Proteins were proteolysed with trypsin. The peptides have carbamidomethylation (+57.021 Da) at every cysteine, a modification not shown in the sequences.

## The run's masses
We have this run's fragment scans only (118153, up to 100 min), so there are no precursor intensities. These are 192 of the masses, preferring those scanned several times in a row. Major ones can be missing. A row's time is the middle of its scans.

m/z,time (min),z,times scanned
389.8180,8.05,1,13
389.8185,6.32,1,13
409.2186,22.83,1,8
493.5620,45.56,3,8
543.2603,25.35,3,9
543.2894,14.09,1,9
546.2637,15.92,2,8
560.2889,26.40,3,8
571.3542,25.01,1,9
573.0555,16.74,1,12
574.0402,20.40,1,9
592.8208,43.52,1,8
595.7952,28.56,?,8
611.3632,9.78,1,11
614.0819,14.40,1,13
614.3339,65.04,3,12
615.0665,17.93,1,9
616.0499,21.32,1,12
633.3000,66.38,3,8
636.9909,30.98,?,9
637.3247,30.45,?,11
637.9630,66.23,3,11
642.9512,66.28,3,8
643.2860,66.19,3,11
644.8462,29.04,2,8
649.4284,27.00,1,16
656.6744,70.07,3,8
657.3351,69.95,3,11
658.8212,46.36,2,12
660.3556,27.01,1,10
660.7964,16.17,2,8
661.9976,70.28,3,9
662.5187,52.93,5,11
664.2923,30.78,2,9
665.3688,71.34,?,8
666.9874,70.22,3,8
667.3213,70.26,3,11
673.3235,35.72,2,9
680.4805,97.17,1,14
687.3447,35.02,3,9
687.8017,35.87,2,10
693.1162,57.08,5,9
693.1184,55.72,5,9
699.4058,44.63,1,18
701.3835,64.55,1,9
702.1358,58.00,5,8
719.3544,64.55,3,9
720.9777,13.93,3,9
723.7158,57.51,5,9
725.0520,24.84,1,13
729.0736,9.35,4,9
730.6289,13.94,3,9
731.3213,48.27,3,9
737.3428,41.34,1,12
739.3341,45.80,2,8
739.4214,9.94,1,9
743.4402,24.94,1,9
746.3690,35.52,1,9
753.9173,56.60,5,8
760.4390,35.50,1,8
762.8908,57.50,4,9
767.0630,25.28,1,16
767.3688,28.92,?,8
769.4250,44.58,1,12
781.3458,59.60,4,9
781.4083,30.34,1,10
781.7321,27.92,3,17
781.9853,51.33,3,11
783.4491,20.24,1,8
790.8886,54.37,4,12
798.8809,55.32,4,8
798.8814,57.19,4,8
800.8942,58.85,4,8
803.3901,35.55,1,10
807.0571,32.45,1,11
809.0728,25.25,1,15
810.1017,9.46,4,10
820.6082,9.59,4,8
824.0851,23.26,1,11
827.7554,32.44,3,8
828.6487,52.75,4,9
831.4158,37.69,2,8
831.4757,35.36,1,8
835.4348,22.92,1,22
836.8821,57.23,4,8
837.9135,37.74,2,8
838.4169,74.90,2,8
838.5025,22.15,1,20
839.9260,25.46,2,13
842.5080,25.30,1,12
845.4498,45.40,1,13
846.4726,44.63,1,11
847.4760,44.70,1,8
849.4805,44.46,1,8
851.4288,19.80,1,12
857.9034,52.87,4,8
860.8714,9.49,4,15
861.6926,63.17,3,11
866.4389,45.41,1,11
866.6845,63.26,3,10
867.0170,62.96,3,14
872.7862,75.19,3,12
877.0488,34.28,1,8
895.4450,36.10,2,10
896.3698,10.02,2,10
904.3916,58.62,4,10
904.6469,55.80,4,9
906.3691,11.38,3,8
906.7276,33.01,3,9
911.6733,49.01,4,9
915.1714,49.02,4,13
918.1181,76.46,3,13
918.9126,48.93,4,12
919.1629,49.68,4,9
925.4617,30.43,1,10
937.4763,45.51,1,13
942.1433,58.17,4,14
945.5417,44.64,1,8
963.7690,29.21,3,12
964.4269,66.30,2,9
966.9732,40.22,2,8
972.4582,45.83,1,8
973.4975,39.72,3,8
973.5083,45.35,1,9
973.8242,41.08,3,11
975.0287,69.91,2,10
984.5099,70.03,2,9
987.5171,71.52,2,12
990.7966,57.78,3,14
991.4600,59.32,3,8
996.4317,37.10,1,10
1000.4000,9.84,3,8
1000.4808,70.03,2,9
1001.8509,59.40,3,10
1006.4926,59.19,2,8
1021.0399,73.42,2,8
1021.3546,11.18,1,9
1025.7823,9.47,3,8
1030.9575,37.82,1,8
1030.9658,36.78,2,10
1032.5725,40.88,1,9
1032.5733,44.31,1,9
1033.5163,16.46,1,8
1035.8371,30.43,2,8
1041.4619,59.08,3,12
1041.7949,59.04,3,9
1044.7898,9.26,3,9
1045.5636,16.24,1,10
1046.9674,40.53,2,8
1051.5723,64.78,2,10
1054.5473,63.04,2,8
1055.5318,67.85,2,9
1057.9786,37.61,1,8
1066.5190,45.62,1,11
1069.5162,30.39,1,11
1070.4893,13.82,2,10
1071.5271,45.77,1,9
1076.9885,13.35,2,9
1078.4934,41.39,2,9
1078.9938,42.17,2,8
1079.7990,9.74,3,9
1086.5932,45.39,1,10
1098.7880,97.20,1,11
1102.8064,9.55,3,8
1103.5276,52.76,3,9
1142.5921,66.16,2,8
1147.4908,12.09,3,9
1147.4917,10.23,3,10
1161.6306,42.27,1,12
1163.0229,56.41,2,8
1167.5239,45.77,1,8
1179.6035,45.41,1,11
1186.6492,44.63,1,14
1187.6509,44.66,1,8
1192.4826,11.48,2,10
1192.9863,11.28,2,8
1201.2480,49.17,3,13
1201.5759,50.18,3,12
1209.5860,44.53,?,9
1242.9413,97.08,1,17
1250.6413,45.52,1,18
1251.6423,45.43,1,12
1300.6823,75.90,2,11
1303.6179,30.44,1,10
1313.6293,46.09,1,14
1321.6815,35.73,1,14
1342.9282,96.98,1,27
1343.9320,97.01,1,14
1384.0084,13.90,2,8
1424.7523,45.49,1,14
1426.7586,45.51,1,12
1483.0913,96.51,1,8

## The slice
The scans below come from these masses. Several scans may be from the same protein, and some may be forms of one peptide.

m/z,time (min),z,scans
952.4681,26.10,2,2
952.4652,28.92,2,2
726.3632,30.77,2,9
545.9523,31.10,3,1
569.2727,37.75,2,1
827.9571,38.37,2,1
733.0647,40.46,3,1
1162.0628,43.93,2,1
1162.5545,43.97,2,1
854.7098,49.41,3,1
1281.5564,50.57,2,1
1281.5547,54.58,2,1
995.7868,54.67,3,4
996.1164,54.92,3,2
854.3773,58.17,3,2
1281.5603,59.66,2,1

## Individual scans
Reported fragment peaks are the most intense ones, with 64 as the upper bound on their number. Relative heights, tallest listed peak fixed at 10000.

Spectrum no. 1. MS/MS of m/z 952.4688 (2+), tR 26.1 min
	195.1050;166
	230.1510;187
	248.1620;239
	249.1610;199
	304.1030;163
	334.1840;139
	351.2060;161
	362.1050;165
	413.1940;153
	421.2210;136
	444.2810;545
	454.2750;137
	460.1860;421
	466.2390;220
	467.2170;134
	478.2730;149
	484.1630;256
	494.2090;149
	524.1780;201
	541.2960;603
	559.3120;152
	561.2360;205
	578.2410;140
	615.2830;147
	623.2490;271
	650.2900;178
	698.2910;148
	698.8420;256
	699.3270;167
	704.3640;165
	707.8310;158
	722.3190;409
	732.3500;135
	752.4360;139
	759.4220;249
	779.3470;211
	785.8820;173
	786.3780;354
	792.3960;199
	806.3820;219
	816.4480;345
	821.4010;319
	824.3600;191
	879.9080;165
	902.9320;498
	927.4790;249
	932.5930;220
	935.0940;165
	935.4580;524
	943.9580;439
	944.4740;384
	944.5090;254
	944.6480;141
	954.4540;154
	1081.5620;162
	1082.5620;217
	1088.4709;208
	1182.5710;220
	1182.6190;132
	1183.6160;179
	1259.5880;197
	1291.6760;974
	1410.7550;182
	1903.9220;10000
Match: VYACEVTHQGLSS[+27.9949]PVTK
Estimated confidence: 0.85
Other possibilities: VYACEVTHQGLS[+27.9949]SPVTK - 0.05
Positional isomers that this scan does not fully resolve.
Identified fragments for the leading candidate: 248.1620 [y(2)], 444.2810 [y(4)], 559.3120 [y(5)], 759.4220 [y(7)], 816.4480 [y(8)], 944.5090 [y(9)], 1081.5620 [y(10)], 541.2960 [y(10) 2+], 1182.6190 [y(11)], 785.8820 [y(14) 2+], 821.4010 [y(15) 2+], 902.9320 [y(16) 2+], 494.2090 [b(4)], 623.2490 [b(5)], 722.3190 [b(6)], 1088.4709 [b(9)], 779.3470 [b(14) 2+], 230.1510 [y(2)-H2O], 927.4790 [y(9)-NH3], 943.9580 [prec-NH3 2+], 1903.9220 [prec], 460.1860 [internal ACEV], 466.2390 [internal VTHQ], 1082.5620 [y(10) 13C], 1183.6160 [y(11) 13C]

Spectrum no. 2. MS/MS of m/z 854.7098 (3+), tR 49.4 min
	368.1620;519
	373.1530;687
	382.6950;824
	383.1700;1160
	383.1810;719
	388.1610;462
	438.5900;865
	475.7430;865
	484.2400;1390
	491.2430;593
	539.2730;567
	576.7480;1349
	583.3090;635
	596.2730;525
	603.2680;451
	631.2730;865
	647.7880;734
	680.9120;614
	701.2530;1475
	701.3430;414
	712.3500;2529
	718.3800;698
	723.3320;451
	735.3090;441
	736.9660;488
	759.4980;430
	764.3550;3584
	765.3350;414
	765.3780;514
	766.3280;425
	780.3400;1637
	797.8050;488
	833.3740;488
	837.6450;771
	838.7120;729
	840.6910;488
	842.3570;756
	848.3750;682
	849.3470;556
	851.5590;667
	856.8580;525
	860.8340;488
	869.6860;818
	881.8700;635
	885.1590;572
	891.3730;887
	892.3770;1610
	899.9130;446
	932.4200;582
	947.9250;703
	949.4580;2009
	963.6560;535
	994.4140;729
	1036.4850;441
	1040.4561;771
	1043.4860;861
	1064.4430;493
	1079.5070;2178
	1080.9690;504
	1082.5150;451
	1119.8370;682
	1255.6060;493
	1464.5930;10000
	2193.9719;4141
Match: not identified

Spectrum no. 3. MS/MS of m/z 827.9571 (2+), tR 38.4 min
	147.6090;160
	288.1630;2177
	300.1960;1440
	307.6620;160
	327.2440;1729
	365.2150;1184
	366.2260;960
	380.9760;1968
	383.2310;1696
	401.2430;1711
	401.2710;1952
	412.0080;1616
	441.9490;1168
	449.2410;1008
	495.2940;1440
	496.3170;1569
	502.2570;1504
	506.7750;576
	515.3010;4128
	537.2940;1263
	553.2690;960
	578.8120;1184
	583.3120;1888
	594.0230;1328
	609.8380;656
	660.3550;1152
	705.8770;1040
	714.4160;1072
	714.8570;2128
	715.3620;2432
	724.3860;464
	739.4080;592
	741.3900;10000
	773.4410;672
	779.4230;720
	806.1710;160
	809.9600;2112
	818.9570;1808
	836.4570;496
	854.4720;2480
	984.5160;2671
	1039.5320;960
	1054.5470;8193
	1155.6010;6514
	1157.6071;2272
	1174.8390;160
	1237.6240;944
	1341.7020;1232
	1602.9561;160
Match: LLSSVTAELPEDKPR
Estimated confidence: 0.99
Identified fragments: 515.3010 [y(4)], 741.3900 [y(6)], 854.4720 [y(7)], 1054.5470 [y(9)], 1155.6010 [y(10)], 1341.7020 [y(12)], 714.8570 [y(13) 2+], 401.2430 [b(4)], 836.4570 [y(7)-H2O], 705.8770 [y(13)-H2O 2+], 383.2310 [b(4)-H2O], 1237.6240 [b(12)-H2O], 818.9570 [prec-H2O 2+], 715.3620 [y(13) 2+ 13C]

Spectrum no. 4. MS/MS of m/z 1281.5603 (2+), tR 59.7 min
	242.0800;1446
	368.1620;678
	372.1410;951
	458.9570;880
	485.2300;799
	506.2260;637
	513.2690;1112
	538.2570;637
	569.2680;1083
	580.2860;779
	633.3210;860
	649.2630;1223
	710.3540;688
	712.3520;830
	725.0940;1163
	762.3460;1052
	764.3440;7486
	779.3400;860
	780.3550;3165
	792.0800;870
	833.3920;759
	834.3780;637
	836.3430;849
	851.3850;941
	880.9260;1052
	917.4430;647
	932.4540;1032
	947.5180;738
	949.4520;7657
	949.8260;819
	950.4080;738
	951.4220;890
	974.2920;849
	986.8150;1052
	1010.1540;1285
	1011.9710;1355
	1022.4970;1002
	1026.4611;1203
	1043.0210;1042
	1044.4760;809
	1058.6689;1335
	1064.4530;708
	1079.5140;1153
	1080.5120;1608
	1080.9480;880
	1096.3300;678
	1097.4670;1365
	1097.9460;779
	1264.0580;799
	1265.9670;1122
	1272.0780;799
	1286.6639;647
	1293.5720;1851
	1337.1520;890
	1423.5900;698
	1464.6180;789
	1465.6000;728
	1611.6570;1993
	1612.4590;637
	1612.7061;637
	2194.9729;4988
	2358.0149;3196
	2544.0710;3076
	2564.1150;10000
Match: GFYPSDISVEWESN[+0.9840]GQPENNYK as its M+1 isotope
Estimated confidence: 0.40
Identified fragments: 538.2570 [y(4)], 764.3440 [y(6)], 949.4520 [y(8)], 1064.4530 [y(9)], 1097.4670 [y(19) 2+], 368.1620 [b(3)], 780.3550 [b(7)], 1612.7061 [b(14)], 649.2630 [b(6)-H2O], 762.3460 [b(7)-H2O], 1272.0780 [prec-H2O 2+]

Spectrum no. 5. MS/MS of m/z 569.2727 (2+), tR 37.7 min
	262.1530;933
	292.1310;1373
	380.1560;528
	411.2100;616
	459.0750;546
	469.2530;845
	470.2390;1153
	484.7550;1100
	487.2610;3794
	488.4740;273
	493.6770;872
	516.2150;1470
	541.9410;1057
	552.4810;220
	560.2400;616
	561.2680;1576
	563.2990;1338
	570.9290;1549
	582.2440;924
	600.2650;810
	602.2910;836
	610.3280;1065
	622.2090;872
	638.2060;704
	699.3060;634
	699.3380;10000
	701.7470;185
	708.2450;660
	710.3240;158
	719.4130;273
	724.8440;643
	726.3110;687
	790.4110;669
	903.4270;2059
Match: SFGFPDPQSR
Estimated confidence: 0.99
Identified fragments: 262.1530 [y(2)], 487.2610 [y(4)], 602.2910 [y(5)], 699.3380 [y(6)], 903.4270 [y(8)], 292.1310 [b(3)], 469.2530 [y(4)-H2O], 470.2390 [y(4)-NH3]

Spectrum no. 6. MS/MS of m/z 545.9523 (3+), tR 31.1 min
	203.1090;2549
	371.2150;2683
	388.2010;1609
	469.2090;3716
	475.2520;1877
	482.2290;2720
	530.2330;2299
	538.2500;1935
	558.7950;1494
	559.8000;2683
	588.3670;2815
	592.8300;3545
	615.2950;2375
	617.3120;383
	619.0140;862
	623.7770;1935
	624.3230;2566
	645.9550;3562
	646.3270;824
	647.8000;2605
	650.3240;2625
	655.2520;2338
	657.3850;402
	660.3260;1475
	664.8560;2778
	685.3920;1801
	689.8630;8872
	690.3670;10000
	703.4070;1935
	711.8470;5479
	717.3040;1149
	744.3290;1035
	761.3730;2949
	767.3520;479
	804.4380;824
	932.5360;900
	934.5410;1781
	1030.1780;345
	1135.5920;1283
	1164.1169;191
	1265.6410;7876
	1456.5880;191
Match: AWLMSDKTDLEAKK
Estimated confidence: 0.90
Identified fragments: 588.3670 [y(5)], 703.4070 [y(6)], 804.4380 [y(7)], 932.5360 [y(8)], 1265.6410 [y(11)], 689.8630 [y(12) 2+], 371.2150 [b(3)], 685.3920 [y(6)-H2O], 558.7950 [y(10)-H2O 2+], 624.3230 [y(11)-H2O 2+], 690.3670 [y(12) 2+ 13C]

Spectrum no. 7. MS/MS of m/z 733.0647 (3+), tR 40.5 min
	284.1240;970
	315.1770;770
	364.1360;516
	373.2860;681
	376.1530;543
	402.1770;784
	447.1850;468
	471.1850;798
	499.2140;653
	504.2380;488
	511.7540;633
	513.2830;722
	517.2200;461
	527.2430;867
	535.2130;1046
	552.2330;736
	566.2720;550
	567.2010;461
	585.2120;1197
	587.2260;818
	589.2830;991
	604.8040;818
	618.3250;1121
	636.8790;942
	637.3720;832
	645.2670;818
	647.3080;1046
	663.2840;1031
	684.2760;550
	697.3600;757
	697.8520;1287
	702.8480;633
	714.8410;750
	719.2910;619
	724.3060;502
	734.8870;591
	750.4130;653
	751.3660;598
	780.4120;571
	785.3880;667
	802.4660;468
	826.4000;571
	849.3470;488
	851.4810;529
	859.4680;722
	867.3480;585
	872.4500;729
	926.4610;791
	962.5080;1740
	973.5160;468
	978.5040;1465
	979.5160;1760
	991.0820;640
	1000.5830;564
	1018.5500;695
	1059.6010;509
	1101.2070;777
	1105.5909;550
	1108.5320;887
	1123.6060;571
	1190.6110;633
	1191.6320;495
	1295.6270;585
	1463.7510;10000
Match: LKPDEGGEVPVLNVSYKPQK
Estimated confidence: 0.65
Identified fragments: 750.4130 [y(6)], 636.8790 [y(11) 2+], 872.4500 [y(16) 2+], 978.5040 [y(18) 2+], 697.3600 [b(7)], 826.4000 [b(8)], 511.7540 [b(10) 2+], 1059.6010 [y(9)-NH3], 566.2720 [b(5)-NH3]

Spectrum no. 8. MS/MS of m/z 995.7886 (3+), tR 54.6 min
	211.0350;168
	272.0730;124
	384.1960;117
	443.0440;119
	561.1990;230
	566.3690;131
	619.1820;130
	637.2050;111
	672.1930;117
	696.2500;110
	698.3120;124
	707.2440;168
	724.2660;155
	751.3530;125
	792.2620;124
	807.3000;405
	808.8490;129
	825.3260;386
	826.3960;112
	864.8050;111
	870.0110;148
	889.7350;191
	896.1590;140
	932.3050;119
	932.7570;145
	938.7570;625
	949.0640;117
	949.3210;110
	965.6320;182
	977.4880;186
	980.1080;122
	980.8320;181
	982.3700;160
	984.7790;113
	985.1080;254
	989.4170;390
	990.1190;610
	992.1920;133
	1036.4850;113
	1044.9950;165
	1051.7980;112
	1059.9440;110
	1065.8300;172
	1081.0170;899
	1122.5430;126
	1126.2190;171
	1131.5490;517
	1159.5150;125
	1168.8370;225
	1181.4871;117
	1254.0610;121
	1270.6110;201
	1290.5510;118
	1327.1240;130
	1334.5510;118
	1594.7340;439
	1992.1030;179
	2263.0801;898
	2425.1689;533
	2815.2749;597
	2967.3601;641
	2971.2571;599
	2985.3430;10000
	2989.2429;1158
Match: ATCNNYTPQFQLRPSYSSCFPQYR
Estimated confidence: 0.60
Identified fragments: 1081.0170 [y(17) 2+], 1131.5490 [y(18) 2+], 2425.1689 [y(19)], 1327.1240 [y(21) 2+], 561.1990 [b(5)], 724.2660 [b(6)], 825.3260 [b(7)], 1594.7340 [b(13)], 1122.5430 [y(18)-H2O 2+], 707.2440 [b(6)-NH3], 807.3000 [b(7)-H2O], 990.1190 [prec-NH3 3+], 2985.3430 [prec]

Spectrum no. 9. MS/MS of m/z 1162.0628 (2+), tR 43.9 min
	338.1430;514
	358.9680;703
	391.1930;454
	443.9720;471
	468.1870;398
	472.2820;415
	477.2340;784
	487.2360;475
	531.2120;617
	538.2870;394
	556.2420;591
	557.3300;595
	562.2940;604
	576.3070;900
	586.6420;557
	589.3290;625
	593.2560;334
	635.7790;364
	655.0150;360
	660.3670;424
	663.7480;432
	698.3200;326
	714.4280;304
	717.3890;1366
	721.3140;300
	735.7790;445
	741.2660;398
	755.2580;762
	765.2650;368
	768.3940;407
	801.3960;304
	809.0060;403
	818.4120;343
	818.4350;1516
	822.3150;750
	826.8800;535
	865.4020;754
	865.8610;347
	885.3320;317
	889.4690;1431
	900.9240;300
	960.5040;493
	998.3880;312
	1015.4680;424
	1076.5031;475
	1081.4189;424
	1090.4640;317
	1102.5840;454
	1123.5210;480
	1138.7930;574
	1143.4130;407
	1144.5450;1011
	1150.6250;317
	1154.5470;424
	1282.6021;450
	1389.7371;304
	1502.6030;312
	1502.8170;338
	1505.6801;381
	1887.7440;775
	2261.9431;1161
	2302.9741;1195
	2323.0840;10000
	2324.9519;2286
Match: TFVEVDEN[+0.9840]GTQAAAATGAVVSER
Estimated confidence: 0.60
Other possibilities: TFVEVDENGTQ[+0.9840]AAAATGAVVSER - 0.10; TFVEVDENGTQAAAATGAVVSER as its M+1 isotope - 0.05
Identified fragments for the leading candidate: 391.1930 [y(3)], 589.3290 [y(5)], 660.3670 [y(6)], 717.3890 [y(7)], 818.4350 [y(8)], 889.4690 [y(9)], 960.5040 [y(10)], 1102.5840 [y(12)], 477.2340 [b(4)], 576.3070 [b(5)], 1505.6801 [b(15)], 865.4020 [y(18)-H2O 2+]

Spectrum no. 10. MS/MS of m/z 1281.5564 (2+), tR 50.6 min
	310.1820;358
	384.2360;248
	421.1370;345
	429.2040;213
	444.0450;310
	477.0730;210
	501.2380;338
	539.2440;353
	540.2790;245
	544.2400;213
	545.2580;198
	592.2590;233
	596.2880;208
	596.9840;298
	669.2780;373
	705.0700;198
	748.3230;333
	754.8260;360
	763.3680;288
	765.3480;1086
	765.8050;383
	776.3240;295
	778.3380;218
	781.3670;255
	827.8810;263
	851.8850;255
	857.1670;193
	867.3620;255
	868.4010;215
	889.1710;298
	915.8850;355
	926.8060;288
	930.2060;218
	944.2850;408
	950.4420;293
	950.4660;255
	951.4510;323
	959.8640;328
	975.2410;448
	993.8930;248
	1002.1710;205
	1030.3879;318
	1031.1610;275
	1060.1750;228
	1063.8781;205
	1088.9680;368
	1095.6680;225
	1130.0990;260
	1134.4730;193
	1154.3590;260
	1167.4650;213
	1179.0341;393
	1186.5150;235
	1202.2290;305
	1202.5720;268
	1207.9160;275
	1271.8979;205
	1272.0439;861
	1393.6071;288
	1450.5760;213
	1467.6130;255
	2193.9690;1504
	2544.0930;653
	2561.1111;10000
Match: GFYPSDISVEWESN[+0.9840]GQPENN[+0.9840]YK
Estimated confidence: 0.25
Other possibilities: GFYPSDISVEWESN[+0.9840]GQPEN[+0.9840]NYK - 0.20
Positional isomers that this scan does not fully resolve.
Identified fragments for the leading candidate: 310.1820 [y(2)], 539.2440 [y(4)], 765.3480 [y(6)], 1467.6130 [y(12)], 748.3230 [y(6)-NH3], 1134.4730 [y(10)-H2O], 1450.5760 [y(12)-NH3], 1088.9680 [y(19)-H2O 2+]

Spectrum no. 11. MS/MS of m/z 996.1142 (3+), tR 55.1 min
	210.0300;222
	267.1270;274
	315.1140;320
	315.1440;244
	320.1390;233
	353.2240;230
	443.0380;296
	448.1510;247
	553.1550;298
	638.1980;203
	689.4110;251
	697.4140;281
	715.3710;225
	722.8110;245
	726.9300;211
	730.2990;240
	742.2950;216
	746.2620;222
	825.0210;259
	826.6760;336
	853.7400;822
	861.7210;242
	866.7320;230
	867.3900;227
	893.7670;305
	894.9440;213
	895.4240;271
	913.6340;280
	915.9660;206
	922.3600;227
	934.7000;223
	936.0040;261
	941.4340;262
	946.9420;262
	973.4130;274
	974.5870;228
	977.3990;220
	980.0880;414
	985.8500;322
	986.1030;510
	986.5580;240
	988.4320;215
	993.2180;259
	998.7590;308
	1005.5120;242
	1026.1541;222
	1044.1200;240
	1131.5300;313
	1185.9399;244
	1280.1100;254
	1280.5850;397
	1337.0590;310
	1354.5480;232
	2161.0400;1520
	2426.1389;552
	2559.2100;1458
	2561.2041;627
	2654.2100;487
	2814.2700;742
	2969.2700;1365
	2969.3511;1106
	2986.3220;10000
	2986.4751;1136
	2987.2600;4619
Match: ATCN[+0.9840]NYTPQFQLRPSYSSCFPQYR
Estimated confidence: 0.55
Identified fragments: 894.9440 [y(14) 2+], 2161.0400 [y(17)], 1131.5300 [y(18) 2+], 2654.2100 [y(21)], 2814.2700 [y(22)], 448.1510 [b(4)], 315.1140 [b(3)-H2O], 2986.3220 [prec]

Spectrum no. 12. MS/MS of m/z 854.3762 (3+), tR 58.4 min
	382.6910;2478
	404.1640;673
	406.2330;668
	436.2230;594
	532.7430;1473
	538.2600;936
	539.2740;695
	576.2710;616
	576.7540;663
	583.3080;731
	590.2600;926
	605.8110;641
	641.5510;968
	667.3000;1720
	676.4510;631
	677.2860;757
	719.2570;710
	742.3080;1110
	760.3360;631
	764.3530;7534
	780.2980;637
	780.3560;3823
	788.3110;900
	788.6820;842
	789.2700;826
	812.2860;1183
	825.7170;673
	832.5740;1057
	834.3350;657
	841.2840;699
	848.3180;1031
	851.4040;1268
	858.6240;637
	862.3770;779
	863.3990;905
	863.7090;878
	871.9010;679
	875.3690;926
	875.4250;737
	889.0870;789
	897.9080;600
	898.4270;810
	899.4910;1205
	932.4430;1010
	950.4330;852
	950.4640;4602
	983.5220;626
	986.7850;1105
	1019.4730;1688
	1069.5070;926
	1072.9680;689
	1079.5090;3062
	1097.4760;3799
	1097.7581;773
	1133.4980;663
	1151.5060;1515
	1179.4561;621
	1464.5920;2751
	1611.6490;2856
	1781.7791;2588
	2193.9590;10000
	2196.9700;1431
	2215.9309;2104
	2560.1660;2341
Match: GFYPSDISVEWESN[+0.9840]GQPENNYK
Estimated confidence: 0.55
Other possibilities: GFYPSDISVEWESNGQ[+0.9840]PENNYK - 0.30
Positional isomers that this scan does not fully resolve.
Identified fragments for the leading candidate: 538.2600 [y(4)], 667.3000 [y(5)], 764.3530 [y(6)], 532.7430 [y(9) 2+], 1151.5060 [y(10)], 1781.7791 [y(15)], 2193.9590 [y(19)], 1097.4760 [y(19) 2+], 780.3560 [b(7)], 1133.4980 [y(10)-H2O]

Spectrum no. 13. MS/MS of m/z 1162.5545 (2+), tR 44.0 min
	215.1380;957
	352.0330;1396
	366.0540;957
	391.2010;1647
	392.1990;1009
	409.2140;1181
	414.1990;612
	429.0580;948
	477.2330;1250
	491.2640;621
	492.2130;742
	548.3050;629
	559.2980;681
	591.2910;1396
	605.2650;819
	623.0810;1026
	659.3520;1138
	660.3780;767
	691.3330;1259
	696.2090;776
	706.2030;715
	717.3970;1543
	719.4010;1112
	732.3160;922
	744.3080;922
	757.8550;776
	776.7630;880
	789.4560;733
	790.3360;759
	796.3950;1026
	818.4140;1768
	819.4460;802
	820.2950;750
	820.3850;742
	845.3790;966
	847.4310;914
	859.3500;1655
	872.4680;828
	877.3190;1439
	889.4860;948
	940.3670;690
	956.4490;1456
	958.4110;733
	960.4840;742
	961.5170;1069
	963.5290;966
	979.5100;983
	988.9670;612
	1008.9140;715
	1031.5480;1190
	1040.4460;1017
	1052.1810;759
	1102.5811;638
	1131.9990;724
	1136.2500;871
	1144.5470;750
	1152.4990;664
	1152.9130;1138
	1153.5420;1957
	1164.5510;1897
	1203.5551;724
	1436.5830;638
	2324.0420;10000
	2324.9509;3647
Match: TFVEVDEN[+0.9840]GTQAAAATGAVVSER as its M+1 isotope
Estimated confidence: 0.60
Other possibilities: TFVEVDEN[+0.9840]GTQ[+0.9840]AAAATGAVVSER - 0.25
A deamidated peptide is hard to tell from a heavier isotope of the unmodified one.
Identified fragments for the leading candidate: 391.2010 [y(3)], 660.3780 [y(6)], 717.3970 [y(7)], 889.4860 [y(9)], 1031.5480 [y(11)], 1102.5811 [y(12)], 477.2330 [b(4)], 691.3330 [b(6)], 820.3850 [b(7)], 872.4680 [y(9)-NH3], 1153.5420 [prec-NH3 2+]

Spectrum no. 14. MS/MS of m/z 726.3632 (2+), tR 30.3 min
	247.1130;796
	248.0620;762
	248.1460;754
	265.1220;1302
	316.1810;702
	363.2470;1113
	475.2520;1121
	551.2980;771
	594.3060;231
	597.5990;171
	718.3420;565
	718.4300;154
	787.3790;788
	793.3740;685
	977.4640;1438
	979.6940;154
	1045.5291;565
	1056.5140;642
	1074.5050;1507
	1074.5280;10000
Match: YTLPPSREEMTK
Estimated confidence: 0.80
Identified fragments: 793.3740 [y(6)], 977.4640 [y(8)], 1074.5280 [y(9)], 594.3060 [y(10) 2+], 265.1220 [b(2)], 475.2520 [b(4)], 1056.5140 [b(9)-NH3]

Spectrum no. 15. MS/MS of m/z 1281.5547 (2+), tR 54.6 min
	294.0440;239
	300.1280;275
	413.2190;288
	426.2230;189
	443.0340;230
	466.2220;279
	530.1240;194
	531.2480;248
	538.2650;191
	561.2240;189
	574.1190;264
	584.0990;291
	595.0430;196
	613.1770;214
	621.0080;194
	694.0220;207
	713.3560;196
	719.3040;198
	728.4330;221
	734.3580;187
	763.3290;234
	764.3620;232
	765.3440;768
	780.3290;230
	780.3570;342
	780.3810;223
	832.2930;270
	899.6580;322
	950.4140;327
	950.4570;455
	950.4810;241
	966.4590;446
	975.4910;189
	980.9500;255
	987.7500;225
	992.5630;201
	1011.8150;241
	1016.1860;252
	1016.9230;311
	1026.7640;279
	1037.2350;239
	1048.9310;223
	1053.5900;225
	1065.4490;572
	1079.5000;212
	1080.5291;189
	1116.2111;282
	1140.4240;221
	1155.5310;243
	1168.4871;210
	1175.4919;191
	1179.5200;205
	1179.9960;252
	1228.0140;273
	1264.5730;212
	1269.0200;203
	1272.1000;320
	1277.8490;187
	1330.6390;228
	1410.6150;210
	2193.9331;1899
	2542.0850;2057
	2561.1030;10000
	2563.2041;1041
Match: GFYPSDISVEWESN[+0.9840]GQ[+0.9840]PENNYK
Estimated confidence: 0.25
Other possibilities: GFYPSDISVEWESN[+0.9840]GQPEN[+0.9840]NYK - 0.20; GFYPSDISVEWESN[+0.9840]GQPENN[+0.9840]YK - 0.15
Positional isomers that this scan does not fully resolve.
Identified fragments for the leading candidate: 538.2650 [y(4)], 764.3620 [y(6)], 950.4140 [y(8)], 1065.4490 [y(9)], 1179.5200 [y(20) 2+], 780.3570 [b(7)], 966.4590 [b(9)], 1410.6150 [b(12)]

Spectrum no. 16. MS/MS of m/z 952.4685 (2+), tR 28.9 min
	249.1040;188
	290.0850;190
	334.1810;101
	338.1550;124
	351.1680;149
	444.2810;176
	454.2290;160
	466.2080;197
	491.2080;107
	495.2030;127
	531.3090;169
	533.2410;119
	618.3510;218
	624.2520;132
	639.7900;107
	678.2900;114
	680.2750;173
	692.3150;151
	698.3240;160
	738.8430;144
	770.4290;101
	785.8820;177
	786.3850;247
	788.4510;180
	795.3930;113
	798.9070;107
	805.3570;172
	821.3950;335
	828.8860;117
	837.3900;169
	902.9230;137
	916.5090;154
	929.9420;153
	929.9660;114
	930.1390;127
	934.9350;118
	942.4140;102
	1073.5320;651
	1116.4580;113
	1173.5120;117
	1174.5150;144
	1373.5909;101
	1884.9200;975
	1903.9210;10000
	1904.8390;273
Match: VYACEVT[+27.9949]HQGLSSPVTK
Estimated confidence: 0.35
Identified fragments: 444.2810 [y(4)], 531.3090 [y(5)], 618.3510 [y(6)], 788.4510 [y(8)], 916.5090 [y(9)], 785.8820 [y(14) 2+], 821.3950 [y(15) 2+], 902.9230 [y(16) 2+], 334.1810 [b(3)], 1116.4580 [b(9)], 1173.5120 [b(10)], 1373.5909 [b(12)], 828.8860 [b(15) 2+], 770.4290 [y(8)-H2O], 1903.9210 [prec], 786.3850 [y(14) 2+ 13C], 1174.5150 [b(10) 13C]

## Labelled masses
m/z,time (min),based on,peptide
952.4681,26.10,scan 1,VYACEVTHQGLSS[+27.9949]PVTK (site uncertain)
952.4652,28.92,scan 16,VYACEVT[+27.9949]HQGLSSPVTK (only a guess)
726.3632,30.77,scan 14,YTLPPSREEMTK (uncertain)
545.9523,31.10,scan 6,AWLMSDKTDLEAKK
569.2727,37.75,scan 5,SFGFPDPQSR
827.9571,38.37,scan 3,LLSSVTAELPEDKPR
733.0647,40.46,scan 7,LKPDEGGEVPVLNVSYKPQK (uncertain)
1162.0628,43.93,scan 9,TFVEVDEN[+0.9840]GTQAAAATGAVVSER (uncertain)
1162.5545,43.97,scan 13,TFVEVDEN[+0.9840]GTQAAAATGAVVSER as its M+1 isotope (uncertain)
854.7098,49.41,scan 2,unlabelled
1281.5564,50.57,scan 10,GFYPSDISVEWESN[+0.9840]GQPENN[+0.9840]YK (only a guess)
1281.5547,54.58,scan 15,GFYPSDISVEWESN[+0.9840]GQ[+0.9840]PENNYK (only a guess)
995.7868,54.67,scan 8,ATCNNYTPQFQLRPSYSSCFPQYR (uncertain)
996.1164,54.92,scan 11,ATCN[+0.9840]NYTPQFQLRPSYSSCFPQYR (uncertain)
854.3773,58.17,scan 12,GFYPSDISVEWESN[+0.9840]GQPENNYK (site uncertain)
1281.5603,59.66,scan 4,GFYPSDISVEWESN[+0.9840]GQPENNYK as its M+1 isotope (only a guess)